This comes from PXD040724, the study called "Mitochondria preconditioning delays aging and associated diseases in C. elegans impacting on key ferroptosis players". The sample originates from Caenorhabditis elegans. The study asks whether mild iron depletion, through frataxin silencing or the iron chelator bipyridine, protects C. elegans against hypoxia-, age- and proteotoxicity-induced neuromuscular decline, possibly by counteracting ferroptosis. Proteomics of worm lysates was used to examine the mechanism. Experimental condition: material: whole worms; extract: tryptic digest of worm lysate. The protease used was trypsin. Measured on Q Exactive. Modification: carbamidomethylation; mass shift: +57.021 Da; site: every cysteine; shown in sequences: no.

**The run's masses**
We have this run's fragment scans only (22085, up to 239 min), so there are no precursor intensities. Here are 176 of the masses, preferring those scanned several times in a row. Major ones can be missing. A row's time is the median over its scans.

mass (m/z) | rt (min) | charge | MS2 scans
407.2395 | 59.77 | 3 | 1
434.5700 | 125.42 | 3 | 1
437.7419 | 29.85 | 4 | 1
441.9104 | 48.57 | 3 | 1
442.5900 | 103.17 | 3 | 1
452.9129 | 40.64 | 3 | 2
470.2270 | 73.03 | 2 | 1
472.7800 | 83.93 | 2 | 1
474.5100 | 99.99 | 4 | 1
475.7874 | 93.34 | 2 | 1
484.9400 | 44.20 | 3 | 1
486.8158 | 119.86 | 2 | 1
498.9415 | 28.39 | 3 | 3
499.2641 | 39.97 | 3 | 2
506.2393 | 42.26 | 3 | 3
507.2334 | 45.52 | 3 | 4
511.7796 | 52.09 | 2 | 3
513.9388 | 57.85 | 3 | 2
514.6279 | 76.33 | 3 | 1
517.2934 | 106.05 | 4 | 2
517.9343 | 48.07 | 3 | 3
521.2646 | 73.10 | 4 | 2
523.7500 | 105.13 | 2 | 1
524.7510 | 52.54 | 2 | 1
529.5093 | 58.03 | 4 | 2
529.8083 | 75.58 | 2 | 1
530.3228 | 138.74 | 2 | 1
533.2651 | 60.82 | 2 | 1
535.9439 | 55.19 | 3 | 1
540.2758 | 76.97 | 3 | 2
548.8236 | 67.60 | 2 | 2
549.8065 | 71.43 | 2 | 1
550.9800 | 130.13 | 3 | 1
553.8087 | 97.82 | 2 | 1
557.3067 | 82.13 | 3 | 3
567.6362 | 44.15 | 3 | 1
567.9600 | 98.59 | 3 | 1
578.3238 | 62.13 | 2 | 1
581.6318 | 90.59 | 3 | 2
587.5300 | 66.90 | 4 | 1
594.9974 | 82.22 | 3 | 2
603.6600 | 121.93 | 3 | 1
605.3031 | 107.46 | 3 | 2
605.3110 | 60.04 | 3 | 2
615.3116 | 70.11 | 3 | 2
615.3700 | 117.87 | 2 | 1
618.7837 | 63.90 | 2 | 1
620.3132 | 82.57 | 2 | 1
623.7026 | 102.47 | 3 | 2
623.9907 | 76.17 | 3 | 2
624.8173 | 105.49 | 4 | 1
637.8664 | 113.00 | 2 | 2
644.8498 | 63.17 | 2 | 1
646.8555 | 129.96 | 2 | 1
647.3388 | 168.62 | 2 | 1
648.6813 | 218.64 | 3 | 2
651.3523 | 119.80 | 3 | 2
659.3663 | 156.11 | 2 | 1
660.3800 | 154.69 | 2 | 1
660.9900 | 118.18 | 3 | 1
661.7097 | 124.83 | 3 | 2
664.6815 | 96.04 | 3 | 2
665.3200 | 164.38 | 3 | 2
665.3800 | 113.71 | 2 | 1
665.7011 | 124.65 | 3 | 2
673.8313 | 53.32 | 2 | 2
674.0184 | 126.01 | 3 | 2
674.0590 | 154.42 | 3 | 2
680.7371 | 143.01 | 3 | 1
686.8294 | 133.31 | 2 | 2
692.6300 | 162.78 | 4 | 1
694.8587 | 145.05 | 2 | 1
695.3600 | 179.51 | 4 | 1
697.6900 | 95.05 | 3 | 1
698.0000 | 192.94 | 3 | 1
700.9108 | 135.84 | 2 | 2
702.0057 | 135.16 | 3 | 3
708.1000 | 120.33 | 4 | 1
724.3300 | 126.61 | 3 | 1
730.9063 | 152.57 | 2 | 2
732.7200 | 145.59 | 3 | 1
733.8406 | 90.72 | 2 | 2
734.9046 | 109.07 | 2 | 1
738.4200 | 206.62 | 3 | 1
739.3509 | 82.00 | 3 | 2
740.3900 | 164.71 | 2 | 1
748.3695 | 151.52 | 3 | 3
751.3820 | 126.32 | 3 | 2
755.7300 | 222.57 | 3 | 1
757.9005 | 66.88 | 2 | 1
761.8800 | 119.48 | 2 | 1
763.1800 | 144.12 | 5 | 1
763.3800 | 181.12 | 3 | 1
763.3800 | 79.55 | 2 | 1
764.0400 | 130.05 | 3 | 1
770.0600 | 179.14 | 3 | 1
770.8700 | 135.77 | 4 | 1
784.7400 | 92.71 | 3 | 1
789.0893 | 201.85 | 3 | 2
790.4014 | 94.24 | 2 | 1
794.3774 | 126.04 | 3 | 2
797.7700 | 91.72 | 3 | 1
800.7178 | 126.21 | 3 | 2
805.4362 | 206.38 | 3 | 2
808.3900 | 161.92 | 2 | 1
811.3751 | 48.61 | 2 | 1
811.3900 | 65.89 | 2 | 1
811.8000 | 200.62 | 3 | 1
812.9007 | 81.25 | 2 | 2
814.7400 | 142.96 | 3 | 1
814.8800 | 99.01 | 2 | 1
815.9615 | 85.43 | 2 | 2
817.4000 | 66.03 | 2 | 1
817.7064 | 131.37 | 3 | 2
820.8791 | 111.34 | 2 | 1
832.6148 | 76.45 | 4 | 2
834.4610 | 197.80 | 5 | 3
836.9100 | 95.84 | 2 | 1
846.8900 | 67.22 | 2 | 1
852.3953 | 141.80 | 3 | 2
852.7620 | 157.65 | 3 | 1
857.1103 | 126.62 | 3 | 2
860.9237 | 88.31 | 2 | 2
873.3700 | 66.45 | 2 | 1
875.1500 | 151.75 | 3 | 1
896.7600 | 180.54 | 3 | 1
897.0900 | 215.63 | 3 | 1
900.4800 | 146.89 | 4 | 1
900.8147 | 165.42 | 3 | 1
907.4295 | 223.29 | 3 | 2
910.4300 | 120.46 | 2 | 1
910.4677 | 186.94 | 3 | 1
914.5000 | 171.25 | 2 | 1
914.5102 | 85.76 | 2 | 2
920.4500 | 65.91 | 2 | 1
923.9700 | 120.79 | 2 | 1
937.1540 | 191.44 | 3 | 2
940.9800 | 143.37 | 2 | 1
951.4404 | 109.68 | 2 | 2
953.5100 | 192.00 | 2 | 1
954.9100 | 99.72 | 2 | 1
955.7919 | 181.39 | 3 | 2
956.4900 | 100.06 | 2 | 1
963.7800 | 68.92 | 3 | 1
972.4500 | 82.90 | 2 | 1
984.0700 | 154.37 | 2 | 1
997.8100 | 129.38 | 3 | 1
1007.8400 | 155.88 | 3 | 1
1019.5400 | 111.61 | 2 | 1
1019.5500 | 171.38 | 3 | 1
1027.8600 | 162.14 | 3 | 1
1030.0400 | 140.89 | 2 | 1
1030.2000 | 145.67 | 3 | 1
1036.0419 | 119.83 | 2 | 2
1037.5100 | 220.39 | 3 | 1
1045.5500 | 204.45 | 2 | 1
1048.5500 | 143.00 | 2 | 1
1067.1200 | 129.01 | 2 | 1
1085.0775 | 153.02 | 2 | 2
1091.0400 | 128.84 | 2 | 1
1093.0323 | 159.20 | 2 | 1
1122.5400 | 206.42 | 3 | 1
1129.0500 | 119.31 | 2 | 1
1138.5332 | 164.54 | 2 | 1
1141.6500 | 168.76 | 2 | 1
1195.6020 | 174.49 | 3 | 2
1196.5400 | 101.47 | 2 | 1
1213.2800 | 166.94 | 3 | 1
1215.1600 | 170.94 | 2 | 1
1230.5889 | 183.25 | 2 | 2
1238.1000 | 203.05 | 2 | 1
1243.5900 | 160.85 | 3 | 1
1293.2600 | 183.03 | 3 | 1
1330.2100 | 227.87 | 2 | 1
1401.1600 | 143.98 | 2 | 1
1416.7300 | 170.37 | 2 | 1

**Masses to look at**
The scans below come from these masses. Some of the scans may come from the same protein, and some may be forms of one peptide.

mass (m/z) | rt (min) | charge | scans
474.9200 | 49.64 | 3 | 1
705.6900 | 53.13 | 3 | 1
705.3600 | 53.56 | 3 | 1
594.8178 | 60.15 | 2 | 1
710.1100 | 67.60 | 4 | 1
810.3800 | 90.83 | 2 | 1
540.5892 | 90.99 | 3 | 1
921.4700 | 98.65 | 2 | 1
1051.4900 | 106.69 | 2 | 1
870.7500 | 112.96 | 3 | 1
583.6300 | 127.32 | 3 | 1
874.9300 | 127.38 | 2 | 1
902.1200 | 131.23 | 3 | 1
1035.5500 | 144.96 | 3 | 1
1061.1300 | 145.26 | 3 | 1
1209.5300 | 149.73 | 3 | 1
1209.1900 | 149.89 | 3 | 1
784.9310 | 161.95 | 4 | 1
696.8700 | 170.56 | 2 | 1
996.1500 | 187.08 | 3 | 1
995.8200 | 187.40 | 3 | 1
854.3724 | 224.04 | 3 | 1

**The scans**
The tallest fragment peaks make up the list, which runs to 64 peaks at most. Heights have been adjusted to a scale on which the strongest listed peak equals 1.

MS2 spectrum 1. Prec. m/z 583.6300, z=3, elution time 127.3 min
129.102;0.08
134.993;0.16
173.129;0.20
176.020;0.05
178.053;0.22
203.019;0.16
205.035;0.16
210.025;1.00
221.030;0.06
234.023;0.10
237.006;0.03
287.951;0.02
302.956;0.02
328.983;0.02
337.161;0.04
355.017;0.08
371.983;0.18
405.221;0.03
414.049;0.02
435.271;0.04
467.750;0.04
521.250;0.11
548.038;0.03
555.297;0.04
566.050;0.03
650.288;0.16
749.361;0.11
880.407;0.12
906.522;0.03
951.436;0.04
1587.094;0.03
Peak labels:
y4: 521.250
y5: 650.288
y6: 749.361
y7: 880.407
y8: 951.436
a2: 173.129
Likeliest peptide: SIGLVEQAAMVESQMR
P(correct): 90%
From: K Homology domain-containing protein (fubl-2, Q23487)

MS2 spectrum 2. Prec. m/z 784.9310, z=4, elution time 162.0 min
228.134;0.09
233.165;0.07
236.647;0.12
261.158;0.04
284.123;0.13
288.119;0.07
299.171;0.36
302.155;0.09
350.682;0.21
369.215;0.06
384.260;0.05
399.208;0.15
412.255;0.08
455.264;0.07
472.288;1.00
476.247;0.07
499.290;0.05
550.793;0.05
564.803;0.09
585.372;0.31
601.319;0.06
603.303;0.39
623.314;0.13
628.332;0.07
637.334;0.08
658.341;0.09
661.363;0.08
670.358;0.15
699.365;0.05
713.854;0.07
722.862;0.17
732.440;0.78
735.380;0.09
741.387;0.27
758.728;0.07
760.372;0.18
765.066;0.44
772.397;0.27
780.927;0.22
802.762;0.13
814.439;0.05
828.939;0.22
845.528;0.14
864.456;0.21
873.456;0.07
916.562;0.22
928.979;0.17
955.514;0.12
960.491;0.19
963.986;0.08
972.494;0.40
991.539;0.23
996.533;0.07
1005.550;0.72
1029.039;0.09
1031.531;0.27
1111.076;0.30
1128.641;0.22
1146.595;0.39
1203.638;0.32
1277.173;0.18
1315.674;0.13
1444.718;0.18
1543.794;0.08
Peak labels:
y4: 472.288
y4^2: 236.647
y5: 585.372
y6: 732.440
y7: 845.528
y8: 916.562
y10: 1128.641
b4: 603.303
b4^2: 302.155
b5^2: 350.682
b6^2: 399.208
b15^3: 637.334
b16^3: 670.358
b18^2: 1111.076
b19^2: 1146.595
y4-NH3: 455.264
y4-NH3^2: 228.134
int. IF-CO: 233.165
int. IF: 261.158
int. PDA: 284.123
Likeliest peptide: (ac)-AWFRPPPPHTQLRPWVPDAIFIPISR
P(correct): 90%
From: Putative ATP synthase subunit f, mitochondrial (R53.4, Q22021)

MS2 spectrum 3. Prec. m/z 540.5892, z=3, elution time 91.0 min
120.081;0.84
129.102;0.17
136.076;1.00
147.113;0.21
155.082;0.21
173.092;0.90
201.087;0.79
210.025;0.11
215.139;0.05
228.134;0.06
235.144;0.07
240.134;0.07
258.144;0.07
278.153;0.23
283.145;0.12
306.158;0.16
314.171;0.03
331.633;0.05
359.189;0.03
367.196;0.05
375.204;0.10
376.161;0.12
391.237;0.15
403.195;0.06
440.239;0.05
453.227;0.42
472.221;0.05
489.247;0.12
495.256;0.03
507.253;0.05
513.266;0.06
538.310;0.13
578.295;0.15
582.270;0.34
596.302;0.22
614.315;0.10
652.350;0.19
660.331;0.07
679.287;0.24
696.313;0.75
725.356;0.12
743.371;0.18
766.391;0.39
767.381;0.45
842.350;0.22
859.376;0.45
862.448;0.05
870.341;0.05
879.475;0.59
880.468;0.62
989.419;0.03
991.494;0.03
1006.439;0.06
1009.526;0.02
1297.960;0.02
Peak labels:
y2: 306.158
y3: 453.227
y4: 582.270
y5: 696.313
y6: 859.376
y7: 1006.439
b2: 258.144
b3: 359.189
b6: 614.315
y5-NH3: 679.287
y6-NH3: 842.350
y7-NH3: 989.419
b2-H2O: 240.134
b6-H2O: 596.302
b7-H2O: 743.371
int. PSAF: 403.195
immonium F: 120.081
immonium Y: 136.076
Likeliest peptide: EKTPSAFYNEFMR
P(correct): 99%
From: Putative ATP synthase subunit f, mitochondrial (R53.4, Q22021)
Likely also present: AELNNFLMK [z=2] - y1 147.113, b2 201.087, y2 278.153, b3 314.171, y3 391.237, y5 652.350, y6 766.391, y7 879.475

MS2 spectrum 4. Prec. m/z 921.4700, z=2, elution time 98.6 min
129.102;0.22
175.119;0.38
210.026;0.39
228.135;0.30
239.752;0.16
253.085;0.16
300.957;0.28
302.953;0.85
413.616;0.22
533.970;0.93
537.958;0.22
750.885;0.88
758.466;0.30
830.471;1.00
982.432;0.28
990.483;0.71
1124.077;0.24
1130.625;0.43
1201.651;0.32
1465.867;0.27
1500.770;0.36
Peak labels:
y1: 175.119
y7: 830.471
y10: 1130.625
y11: 1201.651
y14: 1500.770
y14^2: 750.885
b2: 228.135
Likeliest peptide: INNPSDANSVSVDQLIR
P(correct): 90%
From: Amidase domain-containing protein (faah-3, O45089)

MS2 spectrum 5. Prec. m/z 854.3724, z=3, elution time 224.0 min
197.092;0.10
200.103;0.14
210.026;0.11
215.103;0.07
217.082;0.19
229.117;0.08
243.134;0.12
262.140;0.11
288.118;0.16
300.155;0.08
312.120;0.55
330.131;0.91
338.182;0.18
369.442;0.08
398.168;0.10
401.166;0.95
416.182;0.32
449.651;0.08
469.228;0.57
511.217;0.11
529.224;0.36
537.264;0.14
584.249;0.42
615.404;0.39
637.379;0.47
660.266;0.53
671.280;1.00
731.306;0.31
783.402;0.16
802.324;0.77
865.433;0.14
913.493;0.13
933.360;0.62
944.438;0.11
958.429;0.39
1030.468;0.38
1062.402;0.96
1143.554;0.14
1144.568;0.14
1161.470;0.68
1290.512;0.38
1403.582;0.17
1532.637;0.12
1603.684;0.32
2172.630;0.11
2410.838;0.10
Peak labels:
y2: 338.182
y3: 469.228
y4: 584.249
y5: 671.280
y6: 802.324
y7: 933.360
y8: 1062.402
y9: 1161.470
y10: 1290.512
y11: 1403.582
y12: 1532.637
y13: 1603.684
b2: 215.103
b3: 330.131
b4: 401.166
b5: 529.224
b6: 660.266
b7: 731.306
b9: 958.429
b2-H2O: 197.092
b3-H2O: 312.120
b5-H2O: 511.217
int. AQ: 200.103
int. TD: 217.082
int. EV: 229.117
int. EL: 243.134
int. TDA: 288.118
int. VAE: 300.155
Likeliest peptide: (ac)-ATDAQMAQVAELEVEMMSDMYR
P(correct): 99%
From: Mitochondrial import inner membrane translocase subunit Tim10 (tin-10, Q9Y0V6)

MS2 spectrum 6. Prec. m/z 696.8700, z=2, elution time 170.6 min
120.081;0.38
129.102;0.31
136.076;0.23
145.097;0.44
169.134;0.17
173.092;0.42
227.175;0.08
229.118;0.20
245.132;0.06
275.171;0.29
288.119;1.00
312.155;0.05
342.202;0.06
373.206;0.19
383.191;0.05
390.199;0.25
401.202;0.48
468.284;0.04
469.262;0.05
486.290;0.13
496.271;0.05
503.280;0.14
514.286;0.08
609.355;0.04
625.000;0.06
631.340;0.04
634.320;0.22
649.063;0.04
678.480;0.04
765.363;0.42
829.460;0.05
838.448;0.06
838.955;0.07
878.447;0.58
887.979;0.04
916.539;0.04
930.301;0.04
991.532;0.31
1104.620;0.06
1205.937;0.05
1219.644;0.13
Peak labels:
y3: 275.171
y4: 390.199
y5: 503.280
y6: 634.320
y7: 765.363
y8: 878.447
y9: 991.532
y9^2: 496.271
y10: 1104.620
y11: 1219.644
b2: 173.092
b3: 288.119
b4: 401.202
b5: 514.286
y1-H2O: 129.102
b6-H2O: 609.355
a2: 145.097
a4: 373.206
a5: 486.290
int. LI: 227.175
int. DL: 229.118
int. LM: 245.132
int. DLI: 342.202
Likeliest peptide: TADLILMMLDAGK selected as M+1
P(correct): 99%
From: Uncharacterized GTP-binding protein C02F5.3 (C02F5.3, P34280)

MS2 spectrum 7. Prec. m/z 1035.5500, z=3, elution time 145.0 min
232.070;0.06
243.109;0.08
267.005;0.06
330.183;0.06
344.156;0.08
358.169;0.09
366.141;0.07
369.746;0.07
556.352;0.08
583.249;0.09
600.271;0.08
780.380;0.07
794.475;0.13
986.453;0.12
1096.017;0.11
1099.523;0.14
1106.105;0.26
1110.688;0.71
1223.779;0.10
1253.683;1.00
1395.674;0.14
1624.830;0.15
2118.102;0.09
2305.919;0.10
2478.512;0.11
Peak labels:
y11: 1110.688
y12: 1223.779
b2: 243.109
b3: 344.156
b6: 600.271
b6-NH3: 583.249
Likeliest peptide: NQTGAQPGAAPGEVTEEMLIPADKIGLVIGK
P(correct): 60%
From: K Homology domain-containing protein (fubl-2, Q23487), if the peptide is right

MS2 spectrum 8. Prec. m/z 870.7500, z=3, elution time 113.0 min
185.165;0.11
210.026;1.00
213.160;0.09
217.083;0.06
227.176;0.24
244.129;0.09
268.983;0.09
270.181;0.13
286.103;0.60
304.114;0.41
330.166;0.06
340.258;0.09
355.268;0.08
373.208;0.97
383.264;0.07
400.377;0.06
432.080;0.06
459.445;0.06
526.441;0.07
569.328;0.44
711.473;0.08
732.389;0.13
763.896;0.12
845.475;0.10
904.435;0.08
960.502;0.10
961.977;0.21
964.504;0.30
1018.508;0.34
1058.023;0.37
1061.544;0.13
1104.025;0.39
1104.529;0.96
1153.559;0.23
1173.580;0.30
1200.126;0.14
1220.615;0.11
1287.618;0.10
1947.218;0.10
Peak labels:
y3: 373.208
y5: 569.328
y6: 732.389
y7: 845.475
y8: 960.502
y9: 1061.544
y16^2: 904.435
y20^2: 1104.025
y21^2: 1153.559
b3: 304.114
b3-H2O: 286.103
int. ITD: 330.166
y20^2 isotope: 1104.529
Likeliest peptide: SSEVGDLNMGDSDKITDIYPVPEK selected as M+1
P(correct): 90%
From: K Homology domain-containing protein (fubl-2, Q23487)

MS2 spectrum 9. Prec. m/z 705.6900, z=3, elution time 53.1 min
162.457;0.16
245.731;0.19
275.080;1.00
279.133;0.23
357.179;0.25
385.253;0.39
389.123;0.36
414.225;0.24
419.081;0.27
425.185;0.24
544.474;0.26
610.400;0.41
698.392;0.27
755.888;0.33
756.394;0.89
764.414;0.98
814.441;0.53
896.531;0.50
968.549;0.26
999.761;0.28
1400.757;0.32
Peak labels:
y3: 385.253
y5: 610.400
y8: 896.531
y14^2: 764.414
b2: 275.080
b3: 389.123
y14-NH3^2: 755.888
y14-NH3^2 isotope: 756.394
Likeliest peptide: NCNVVQETTTATGQPKPLR selected as M+1
P(correct): 35%
Could also be: NCNVVQ(deam)ETTTATGQPKPLR 20%; NCNVVQETTTATGQ(deam)PKPLR 10%
From: K Homology domain-containing protein (fubl-2, Q23487), if the peptide is right

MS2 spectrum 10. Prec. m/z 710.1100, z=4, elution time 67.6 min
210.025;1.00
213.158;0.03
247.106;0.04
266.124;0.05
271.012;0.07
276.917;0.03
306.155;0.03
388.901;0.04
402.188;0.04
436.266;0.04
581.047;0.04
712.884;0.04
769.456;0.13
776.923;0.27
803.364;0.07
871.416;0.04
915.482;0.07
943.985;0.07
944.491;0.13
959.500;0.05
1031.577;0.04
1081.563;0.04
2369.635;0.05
Peak labels:
y7: 769.456
y13^2: 712.884
y15^2: 776.923
y18^2: 915.482
y19^2: 943.985
y21^2: 1081.563
b3: 306.155
b8: 803.364
b8^2: 402.188
y19^2 isotope: 944.491
Likeliest peptide: APHQPSGQFGGGYGAQEAQAKGEVIVPR selected as M+1
P(correct): 90%
From: K Homology domain-containing protein (fubl-2, Q23487)

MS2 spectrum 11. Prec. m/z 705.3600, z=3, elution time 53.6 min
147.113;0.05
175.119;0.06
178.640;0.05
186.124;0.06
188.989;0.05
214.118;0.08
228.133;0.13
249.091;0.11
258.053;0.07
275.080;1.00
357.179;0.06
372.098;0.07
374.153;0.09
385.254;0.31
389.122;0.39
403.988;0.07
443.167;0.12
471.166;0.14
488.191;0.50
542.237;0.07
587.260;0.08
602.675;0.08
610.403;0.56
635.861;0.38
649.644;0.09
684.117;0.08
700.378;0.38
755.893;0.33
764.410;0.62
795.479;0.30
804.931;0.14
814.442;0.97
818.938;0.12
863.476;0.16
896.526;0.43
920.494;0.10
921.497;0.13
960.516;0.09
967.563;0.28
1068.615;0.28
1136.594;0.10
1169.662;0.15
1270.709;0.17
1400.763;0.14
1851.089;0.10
Peak labels:
y1: 175.119
y3: 385.254
y5: 610.403
y7: 795.479
y8: 896.526
y9: 967.563
y10: 1068.615
y11: 1169.662
y12: 1270.709
y12^2: 635.861
y13^2: 700.378
y14^2: 764.410
y16^2: 863.476
y17^2: 920.494
b2: 275.080
b3: 389.122
b4: 488.191
b5: 587.260
y14-NH3^2: 755.893
y15-H2O^2: 804.931
b2-NH3: 258.053
b3-NH3: 372.098
b4-NH3: 471.166
int. NV-CO: 186.124
int. NV: 214.118
int. VQ: 228.133
int. VQE: 357.179
Likeliest peptide: NCNVVQETTTATGQPKPLR
P(correct): 99%
From: K Homology domain-containing protein (fubl-2, Q23487)

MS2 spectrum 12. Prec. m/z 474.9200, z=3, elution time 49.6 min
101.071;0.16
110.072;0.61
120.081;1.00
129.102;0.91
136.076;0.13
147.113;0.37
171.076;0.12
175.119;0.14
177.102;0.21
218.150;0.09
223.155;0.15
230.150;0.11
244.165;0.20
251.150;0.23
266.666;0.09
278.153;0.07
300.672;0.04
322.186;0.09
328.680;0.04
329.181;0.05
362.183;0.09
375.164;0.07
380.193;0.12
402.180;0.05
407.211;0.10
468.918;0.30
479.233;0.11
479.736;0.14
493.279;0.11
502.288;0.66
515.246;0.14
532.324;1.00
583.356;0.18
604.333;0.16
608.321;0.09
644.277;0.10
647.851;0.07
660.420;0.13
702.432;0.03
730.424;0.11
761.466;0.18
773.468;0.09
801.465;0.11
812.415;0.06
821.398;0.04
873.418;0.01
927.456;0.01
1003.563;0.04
Peak labels:
y1: 175.119
y2: 322.186
y4: 532.324
y4^2: 266.666
y5: 660.420
y6: 761.466
y9: 1003.563
y9^2: 502.288
y11^2: 604.333
y12^2: 647.851
y9-H2O^2: 493.279
b4-H2O: 402.180
b7-H2O: 644.277
b9-H2O: 873.418
a1: 101.071
precursor-H2O^3: 468.918
int. TK: 230.150
immonium F: 120.081
Likeliest peptide: QSGFGGQTKPIFR
P(correct): 99%
From: Large ribosomal subunit protein eL42 (rpl-36A, P48166)

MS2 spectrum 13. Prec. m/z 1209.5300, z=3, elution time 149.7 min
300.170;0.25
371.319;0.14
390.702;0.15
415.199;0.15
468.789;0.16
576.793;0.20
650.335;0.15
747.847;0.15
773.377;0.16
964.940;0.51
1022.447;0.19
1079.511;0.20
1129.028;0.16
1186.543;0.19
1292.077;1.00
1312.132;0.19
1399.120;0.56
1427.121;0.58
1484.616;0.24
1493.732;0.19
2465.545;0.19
Peak labels:
y13^2: 747.847
y17^2: 964.940
y18^2: 1022.447
y23^2: 1292.077
b2: 300.170
b3: 415.199
Likeliest peptide: LWDEDDGPDPDDVLDEGFTNNDGTFRLEGSER selected as M+1
P(correct): 60%
From: Transthyretin-like family protein (ttr-51, O62289), if the peptide is right

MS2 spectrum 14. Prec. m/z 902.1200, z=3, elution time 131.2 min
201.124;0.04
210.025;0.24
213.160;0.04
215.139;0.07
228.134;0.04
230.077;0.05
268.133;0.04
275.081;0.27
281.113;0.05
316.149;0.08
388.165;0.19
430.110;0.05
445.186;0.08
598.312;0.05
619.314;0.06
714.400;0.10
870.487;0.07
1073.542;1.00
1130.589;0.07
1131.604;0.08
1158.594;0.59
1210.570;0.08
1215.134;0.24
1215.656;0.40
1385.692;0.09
Peak labels:
y18^2: 1073.542
y20^2: 1158.594
y21^2: 1215.134
b2: 275.081
b3: 388.165
b4: 445.186
int. VQ: 228.134
Likeliest peptide: NCIGLPVSVQIATPPYREEMCLR selected as M+1
P(correct): 60%
From: Amidase domain-containing protein (faah-3, O45089), if the peptide is right

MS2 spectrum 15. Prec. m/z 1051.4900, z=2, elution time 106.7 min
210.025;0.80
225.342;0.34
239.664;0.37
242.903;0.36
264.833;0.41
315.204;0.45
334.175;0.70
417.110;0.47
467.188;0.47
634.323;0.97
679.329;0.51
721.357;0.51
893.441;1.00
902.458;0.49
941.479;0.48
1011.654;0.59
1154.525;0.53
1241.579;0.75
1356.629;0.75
Peak labels:
y5: 634.323
y6: 721.357
y8: 893.441
y11: 1241.579
y12: 1356.629
b3: 334.175
Likeliest peptide: IGYYTFDGYQTASPAYQR selected as M+1
P(correct): 90%
From: Amidase domain-containing protein (faah-3, O45089)

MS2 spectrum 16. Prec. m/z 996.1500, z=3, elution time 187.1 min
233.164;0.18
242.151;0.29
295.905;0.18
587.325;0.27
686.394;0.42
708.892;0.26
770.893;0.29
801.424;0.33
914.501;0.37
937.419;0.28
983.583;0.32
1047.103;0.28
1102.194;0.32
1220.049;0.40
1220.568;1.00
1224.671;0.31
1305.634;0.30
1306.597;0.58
Peak labels:
y5: 587.325
y6: 686.394
y7: 801.424
y8: 914.501
y11: 1305.634
a2: 233.164
Likeliest peptide: IFNADVIFREDCTVDEFIDVIQGNR selected as M+1
P(correct): 40%
Could also be: IFN(deam)ADVIFREDCTVDEFIDVIQGNR 15%
From: Uncharacterized GTP-binding protein C02F5.3 (C02F5.3, P34280), if the peptide is right

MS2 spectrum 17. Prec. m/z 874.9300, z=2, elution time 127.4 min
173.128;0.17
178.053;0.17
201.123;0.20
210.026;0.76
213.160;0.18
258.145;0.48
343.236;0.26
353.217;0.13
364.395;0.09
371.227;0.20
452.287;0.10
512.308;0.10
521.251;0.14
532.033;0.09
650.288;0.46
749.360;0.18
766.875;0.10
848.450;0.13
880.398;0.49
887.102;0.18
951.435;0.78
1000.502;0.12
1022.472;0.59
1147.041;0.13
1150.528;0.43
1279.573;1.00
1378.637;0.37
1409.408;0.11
The same neutral mass as scan 1, in a different charge state and at about the same time. Shared peaks include that scan's y4, y5, y6, y7 and y8.
Peak labels:
y4: 521.251
y5: 650.288
y6: 749.360
y7: 880.398
y8: 951.435
y9: 1022.472
y10: 1150.528
y11: 1279.573
y12: 1378.637
b2: 201.123
b3: 258.145
b4: 371.227
b10: 1000.502
b4-H2O: 353.217
b5-H2O: 452.287
a2: 173.128
int. LV: 213.160
Likeliest peptide: SIGLVEQAAMVESQMR
P(correct): 90%
From: K Homology domain-containing protein (fubl-2, Q23487)

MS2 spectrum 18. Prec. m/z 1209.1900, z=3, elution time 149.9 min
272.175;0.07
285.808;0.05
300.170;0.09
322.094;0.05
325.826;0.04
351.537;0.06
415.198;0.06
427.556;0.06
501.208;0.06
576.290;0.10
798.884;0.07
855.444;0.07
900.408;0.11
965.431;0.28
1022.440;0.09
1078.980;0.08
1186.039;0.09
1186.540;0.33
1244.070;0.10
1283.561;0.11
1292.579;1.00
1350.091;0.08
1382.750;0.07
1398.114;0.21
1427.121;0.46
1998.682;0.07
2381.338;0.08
Peak labels:
y10^2: 576.290
y16^2: 900.408
y18^2: 1022.440
y19^2: 1078.980
y21^2: 1186.039
y25^2: 1398.114
b2: 300.170
b3: 415.198
y23-NH3^2: 1283.561
a2: 272.175
Likeliest peptide: LWDEDDGPDPDDVLDEGFTNNDGTFRLEGSER
P(correct): 90%
From: Transthyretin-like family protein (ttr-51, O62289)

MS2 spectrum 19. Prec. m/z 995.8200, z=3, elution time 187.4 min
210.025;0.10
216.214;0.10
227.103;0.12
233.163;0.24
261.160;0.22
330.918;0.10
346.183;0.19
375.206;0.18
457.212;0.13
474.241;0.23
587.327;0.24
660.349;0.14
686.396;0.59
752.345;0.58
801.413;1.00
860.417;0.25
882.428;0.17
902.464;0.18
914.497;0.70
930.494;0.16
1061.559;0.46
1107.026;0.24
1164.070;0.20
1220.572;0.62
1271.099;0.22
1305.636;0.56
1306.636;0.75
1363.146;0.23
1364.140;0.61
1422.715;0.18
Peak labels:
y3: 346.183
y4: 474.241
y5: 587.327
y6: 686.396
y7: 801.413
y8: 914.497
y9: 1061.559
y11: 1305.636
y18^2: 1107.026
y23^2: 1363.146
b2: 261.160
b3: 375.206
y4-NH3: 457.212
b8-H2O: 902.464
a2: 233.163
y11 isotope: 1306.636
Likeliest peptide: IFNADVIFREDCTVDEFIDVIQGNR
P(correct): 90%
From: Uncharacterized GTP-binding protein C02F5.3 (C02F5.3, P34280)

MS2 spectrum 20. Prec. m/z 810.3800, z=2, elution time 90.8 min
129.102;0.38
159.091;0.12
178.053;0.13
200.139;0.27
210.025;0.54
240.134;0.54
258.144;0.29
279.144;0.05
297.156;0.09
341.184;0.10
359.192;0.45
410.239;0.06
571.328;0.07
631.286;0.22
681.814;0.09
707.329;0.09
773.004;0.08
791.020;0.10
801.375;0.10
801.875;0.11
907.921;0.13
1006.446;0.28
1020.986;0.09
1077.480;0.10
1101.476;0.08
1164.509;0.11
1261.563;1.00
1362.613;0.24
Same neutral mass as scan 3, in a different charge state and at about the same time. The peaks in common include that scan's b2, b3 and y7.
Peak labels:
y7: 1006.446
y8: 1077.480
y9: 1164.509
y10: 1261.563
y10^2: 631.286
y11: 1362.613
y11^2: 681.814
b2: 258.144
b3: 359.192
b2-H2O: 240.134
b3-H2O: 341.184
precursor-H2O^2: 801.375
precursor-H2O^2 isotope: 801.875
Likeliest peptide: EKTPSAFYNEFMR
P(correct): 90%
From: Putative ATP synthase subunit f, mitochondrial (R53.4, Q22021)

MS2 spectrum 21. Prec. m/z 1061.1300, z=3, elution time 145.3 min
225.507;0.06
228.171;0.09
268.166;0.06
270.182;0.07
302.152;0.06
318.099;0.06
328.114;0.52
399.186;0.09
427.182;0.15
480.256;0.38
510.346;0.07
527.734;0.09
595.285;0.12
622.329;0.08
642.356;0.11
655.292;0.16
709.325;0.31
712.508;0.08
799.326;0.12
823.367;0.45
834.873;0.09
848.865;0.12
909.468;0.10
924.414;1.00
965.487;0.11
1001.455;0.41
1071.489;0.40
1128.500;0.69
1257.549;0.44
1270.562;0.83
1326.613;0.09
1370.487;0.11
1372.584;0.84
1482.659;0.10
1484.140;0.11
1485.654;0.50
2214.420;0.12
Peak labels:
y4: 480.256
y5: 595.285
y6: 709.325
y7: 823.367
y8: 924.414
y9: 1071.489
y10: 1128.500
y11: 1257.549
y12: 1372.584
y13: 1485.654
b2: 228.171
b5: 642.356
b8: 1001.455
b11: 1270.562
b13: 1482.659
b14^2: 799.326
b15^2: 848.865
y9-NH3^2: 527.734
int. DPD: 328.114
int. PDDV: 427.182
int. PDDVLD: 655.292
Likeliest peptide: VKLWDEDDGPDPDDVLDEGFTNNDGTFR
P(correct): 99%
From: Transthyretin-like family protein (ttr-51, O62289)

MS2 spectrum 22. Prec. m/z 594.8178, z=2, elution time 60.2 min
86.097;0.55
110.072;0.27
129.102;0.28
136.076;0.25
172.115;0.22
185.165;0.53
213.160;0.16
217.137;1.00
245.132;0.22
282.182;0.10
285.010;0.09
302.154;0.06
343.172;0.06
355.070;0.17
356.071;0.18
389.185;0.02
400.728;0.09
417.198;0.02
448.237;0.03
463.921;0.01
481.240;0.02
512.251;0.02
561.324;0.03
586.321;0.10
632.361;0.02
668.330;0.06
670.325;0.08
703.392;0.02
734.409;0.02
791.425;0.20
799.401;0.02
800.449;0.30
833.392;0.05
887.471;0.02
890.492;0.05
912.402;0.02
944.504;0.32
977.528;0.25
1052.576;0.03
Peak labels:
y4: 448.237
y5: 561.324
y6: 632.361
y7: 703.392
y8: 800.449
y8^2: 400.728
y10: 944.504
b2: 245.132
b3: 302.154
b4: 389.185
y1-H2O: 129.102
a2: 217.137
immonium L/I: 86.097
Likeliest peptide: MIGSPAAIETAK
P(correct): 99%
From: K Homology domain-containing protein (fubl-2, Q23487)

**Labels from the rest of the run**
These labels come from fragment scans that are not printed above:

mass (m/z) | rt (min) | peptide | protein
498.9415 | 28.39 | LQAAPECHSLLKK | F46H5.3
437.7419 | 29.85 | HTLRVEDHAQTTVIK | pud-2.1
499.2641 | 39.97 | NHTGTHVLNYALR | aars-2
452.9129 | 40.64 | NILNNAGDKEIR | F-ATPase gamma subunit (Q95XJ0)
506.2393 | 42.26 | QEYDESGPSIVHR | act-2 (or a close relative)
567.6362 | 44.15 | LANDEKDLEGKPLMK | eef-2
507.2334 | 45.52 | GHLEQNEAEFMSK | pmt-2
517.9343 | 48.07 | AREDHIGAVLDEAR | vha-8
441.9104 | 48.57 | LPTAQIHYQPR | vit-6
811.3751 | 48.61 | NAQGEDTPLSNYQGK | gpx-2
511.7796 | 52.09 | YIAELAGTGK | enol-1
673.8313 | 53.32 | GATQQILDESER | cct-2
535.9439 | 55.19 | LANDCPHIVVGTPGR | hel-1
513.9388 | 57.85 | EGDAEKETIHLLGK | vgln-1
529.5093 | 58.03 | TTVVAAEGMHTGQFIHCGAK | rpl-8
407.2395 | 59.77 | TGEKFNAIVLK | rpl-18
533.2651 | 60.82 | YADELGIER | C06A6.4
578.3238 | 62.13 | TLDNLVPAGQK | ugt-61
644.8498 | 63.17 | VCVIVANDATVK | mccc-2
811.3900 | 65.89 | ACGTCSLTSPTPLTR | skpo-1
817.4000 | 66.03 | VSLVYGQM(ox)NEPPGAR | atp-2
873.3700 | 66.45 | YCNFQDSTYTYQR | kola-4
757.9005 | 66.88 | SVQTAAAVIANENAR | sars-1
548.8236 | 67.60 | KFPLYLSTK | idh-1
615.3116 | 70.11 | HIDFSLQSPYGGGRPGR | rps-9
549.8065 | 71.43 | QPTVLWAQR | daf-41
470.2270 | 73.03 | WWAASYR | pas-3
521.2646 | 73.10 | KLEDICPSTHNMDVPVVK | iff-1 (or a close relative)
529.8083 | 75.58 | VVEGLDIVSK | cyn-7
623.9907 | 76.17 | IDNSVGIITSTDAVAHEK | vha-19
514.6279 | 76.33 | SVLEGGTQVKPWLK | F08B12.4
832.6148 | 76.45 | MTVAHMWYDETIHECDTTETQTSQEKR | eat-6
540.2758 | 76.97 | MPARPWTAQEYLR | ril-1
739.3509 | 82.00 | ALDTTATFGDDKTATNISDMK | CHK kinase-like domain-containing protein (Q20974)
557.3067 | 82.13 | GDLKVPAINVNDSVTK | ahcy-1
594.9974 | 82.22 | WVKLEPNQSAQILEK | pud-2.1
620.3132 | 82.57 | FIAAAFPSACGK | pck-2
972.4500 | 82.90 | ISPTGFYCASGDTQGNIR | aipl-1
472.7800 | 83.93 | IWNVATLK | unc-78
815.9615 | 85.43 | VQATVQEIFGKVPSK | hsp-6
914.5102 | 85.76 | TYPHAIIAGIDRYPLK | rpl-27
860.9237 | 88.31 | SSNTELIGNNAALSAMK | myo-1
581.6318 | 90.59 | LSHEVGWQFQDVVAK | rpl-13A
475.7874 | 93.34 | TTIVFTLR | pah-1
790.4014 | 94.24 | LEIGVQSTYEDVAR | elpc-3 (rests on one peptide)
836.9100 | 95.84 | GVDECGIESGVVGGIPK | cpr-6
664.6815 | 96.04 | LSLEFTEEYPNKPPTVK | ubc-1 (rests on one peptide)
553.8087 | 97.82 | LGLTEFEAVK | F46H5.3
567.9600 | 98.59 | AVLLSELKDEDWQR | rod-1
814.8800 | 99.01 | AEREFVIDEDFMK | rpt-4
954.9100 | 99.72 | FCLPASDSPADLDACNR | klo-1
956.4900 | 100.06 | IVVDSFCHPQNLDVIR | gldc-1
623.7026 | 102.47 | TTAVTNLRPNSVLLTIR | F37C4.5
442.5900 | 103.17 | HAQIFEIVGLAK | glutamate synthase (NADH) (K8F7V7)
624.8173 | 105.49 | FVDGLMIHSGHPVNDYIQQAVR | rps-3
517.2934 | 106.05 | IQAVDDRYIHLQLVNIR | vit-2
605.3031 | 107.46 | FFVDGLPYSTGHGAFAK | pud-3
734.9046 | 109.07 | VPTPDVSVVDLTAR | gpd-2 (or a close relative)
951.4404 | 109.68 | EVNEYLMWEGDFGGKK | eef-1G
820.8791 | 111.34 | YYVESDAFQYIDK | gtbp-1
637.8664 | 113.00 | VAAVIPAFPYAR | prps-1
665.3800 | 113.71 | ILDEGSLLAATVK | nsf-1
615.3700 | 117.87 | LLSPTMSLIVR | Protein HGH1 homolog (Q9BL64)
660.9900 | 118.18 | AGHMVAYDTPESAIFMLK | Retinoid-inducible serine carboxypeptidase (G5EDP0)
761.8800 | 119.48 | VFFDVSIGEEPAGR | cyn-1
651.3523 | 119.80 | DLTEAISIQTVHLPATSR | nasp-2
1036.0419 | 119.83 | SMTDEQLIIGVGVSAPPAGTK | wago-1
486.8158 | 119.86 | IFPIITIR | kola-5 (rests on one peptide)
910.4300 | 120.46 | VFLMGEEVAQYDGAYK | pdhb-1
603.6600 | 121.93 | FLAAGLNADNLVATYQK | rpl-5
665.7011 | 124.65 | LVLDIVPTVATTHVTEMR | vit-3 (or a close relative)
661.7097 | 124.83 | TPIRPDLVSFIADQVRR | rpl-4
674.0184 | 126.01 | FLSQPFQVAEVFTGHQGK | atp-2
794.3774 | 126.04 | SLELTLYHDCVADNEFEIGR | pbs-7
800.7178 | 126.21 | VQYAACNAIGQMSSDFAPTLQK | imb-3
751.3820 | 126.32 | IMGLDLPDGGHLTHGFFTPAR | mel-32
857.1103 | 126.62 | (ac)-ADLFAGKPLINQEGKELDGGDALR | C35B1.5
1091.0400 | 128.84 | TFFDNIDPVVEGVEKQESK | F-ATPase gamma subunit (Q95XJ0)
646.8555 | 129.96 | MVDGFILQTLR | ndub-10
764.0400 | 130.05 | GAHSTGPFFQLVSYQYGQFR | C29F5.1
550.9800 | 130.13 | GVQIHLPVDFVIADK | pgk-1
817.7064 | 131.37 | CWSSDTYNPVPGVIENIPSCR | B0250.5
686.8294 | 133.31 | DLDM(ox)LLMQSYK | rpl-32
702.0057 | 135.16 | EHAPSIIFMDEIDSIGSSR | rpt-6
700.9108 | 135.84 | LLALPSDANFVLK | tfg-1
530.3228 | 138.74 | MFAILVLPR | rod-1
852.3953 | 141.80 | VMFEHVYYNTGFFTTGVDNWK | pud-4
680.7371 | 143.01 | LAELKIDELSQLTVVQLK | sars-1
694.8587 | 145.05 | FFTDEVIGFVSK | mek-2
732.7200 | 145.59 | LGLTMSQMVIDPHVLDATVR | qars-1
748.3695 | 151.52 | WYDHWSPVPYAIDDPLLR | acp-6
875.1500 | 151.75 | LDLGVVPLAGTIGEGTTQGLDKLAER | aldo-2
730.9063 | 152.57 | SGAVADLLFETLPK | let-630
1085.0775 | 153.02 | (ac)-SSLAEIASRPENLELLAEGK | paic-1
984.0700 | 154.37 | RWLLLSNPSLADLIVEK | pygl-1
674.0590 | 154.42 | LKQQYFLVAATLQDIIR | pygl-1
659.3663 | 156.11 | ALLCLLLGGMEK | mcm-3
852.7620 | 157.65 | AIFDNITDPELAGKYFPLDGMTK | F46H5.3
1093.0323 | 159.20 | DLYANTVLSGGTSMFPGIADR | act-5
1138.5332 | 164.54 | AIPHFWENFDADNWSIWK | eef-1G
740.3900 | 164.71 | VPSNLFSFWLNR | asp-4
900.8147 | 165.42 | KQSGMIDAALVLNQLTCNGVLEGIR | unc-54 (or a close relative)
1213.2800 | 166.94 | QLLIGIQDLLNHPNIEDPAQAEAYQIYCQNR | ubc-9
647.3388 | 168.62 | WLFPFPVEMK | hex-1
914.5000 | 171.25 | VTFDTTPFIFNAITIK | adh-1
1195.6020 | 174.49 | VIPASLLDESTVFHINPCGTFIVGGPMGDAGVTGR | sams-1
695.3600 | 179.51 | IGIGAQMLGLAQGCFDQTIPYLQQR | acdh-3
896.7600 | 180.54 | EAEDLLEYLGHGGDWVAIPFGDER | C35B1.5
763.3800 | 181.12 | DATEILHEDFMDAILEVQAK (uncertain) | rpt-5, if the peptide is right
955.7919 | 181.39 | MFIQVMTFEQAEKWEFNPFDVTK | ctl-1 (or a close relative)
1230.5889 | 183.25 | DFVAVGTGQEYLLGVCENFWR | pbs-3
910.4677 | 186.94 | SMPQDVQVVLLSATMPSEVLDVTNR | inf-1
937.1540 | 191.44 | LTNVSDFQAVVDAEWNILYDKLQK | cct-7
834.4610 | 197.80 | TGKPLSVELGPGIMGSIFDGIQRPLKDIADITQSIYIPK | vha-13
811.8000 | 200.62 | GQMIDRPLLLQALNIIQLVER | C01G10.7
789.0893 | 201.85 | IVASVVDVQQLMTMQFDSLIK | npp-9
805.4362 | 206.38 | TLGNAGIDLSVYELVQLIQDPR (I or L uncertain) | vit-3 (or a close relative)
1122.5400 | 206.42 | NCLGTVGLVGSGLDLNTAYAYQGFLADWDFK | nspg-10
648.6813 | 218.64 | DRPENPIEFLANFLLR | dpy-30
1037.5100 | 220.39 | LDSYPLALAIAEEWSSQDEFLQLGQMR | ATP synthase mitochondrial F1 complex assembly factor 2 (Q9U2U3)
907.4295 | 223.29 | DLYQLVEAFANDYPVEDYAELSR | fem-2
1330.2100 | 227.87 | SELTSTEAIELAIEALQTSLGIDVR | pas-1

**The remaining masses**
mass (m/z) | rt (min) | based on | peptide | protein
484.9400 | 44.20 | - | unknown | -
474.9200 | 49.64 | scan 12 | QSGFGGQTKPIFR | rpl-36A
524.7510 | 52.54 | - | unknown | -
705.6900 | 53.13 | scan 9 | NCNVVQETTTATGQPKPLR selected as M+1 (only a guess) | fubl-2, if the peptide is right
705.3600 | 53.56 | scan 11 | NCNVVQETTTATGQPKPLR | fubl-2
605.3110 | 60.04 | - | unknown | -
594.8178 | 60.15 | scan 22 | MIGSPAAIETAK | fubl-2
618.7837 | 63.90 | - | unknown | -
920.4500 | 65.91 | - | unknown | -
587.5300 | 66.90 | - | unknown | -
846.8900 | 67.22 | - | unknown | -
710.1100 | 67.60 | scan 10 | APHQPSGQFGGGYGAQEAQAKGEVIVPR selected as M+1 | fubl-2
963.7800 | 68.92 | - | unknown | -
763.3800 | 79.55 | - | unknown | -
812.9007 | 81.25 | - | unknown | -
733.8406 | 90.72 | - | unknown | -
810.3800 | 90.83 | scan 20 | EKTPSAFYNEFMR | R53.4
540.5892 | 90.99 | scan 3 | EKTPSAFYNEFMR | R53.4
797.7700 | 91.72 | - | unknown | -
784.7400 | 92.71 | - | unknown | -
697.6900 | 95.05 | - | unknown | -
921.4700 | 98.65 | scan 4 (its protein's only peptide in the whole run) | INNPSDANSVSVDQLIR | faah-3 (rests on one peptide)
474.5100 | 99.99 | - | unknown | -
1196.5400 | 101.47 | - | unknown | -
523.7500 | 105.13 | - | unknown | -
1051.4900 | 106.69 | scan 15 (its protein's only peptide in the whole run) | IGYYTFDGYQTASPAYQR selected as M+1 | faah-3 (rests on one peptide)
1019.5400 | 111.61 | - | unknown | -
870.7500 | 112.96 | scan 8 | SSEVGDLNMGDSDKITDIYPVPEK selected as M+1 | fubl-2
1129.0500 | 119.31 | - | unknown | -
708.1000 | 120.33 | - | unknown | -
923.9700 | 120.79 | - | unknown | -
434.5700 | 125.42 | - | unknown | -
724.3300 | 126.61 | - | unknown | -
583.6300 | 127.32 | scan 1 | SIGLVEQAAMVESQMR | fubl-2
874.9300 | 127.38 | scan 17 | SIGLVEQAAMVESQMR | fubl-2
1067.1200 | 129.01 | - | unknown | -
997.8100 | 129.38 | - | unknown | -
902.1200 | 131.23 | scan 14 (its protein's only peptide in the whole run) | NCIGLPVSVQIATPPYREEMCLR selected as M+1 (uncertain) | faah-3, if the peptide is right (rests on one peptide)
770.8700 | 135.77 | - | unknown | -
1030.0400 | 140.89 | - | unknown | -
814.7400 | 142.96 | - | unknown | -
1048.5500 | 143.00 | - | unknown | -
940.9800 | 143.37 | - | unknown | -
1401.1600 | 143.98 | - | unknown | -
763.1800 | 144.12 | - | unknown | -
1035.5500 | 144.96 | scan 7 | NQTGAQPGAAPGEVTEEMLIPADKIGLVIGK (uncertain) | fubl-2, if the peptide is right
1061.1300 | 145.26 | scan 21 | VKLWDEDDGPDPDDVLDEGFTNNDGTFR | ttr-51
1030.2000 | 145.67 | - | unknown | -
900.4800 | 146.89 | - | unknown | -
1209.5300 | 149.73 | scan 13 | LWDEDDGPDPDDVLDEGFTNNDGTFRLEGSER selected as M+1 (uncertain) | ttr-51, if the peptide is right
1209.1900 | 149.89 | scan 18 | LWDEDDGPDPDDVLDEGFTNNDGTFRLEGSER | ttr-51
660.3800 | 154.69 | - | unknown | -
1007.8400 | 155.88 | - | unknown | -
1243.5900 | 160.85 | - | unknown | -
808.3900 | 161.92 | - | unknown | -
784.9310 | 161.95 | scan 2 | (ac)-AWFRPPPPHTQLRPWVPDAIFIPISR | R53.4
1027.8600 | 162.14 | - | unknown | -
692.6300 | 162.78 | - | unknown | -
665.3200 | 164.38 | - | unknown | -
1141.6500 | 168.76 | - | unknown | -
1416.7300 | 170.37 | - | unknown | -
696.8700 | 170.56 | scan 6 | TADLILMMLDAGK selected as M+1 | C02F5.3
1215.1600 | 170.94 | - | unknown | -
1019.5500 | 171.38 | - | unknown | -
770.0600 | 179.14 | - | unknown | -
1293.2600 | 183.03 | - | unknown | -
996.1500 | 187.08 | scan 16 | IFNADVIFREDCTVDEFIDVIQGNR selected as M+1 (only a guess) | C02F5.3, if the peptide is right
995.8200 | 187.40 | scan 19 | IFNADVIFREDCTVDEFIDVIQGNR | C02F5.3
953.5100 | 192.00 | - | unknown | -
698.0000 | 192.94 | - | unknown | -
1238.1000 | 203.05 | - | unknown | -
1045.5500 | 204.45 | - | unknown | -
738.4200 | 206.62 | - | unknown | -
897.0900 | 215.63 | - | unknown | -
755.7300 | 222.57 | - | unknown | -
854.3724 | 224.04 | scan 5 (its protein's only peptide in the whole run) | (ac)-ATDAQMAQVAELEVEMMSDMYR | tin-10 (rests on one peptide)

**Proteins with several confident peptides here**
- Scans 1, 8, 10, 11, 17 and 22: 5 peptides of K Homology domain-containing protein (fubl-2, Q23487). These scans cover residues 40-63, 171-201, 221-248 and 517-532 of its 557 residues. Scans 7 and 9 may belong here too.
- Scans 2, 3 and 20: 2 peptides of Putative ATP synthase subunit f, mitochondrial (R53.4, Q22021). These scans cover residues 2-27 and 90-102 of its 153 residues.
- Scans 4 and 15: 2 peptides of Amidase domain-containing protein (faah-3, O45089). These scans cover residues 155-171 and 323-340 of its 570 residues. Scan 14 may belong here too.
- Scans 6 and 19: 2 peptides of Uncharacterized GTP-binding protein C02F5.3 (C02F5.3, P34280). These scans cover residues 139-151 and 212-236 of its 366 residues. Scan 16 may belong here too.
- Scans 18 and 21: 2 peptides of Transthyretin-like family protein (ttr-51, O62289). These scans cover residues 41-74 of its 138 residues. Scan 13 may belong here too.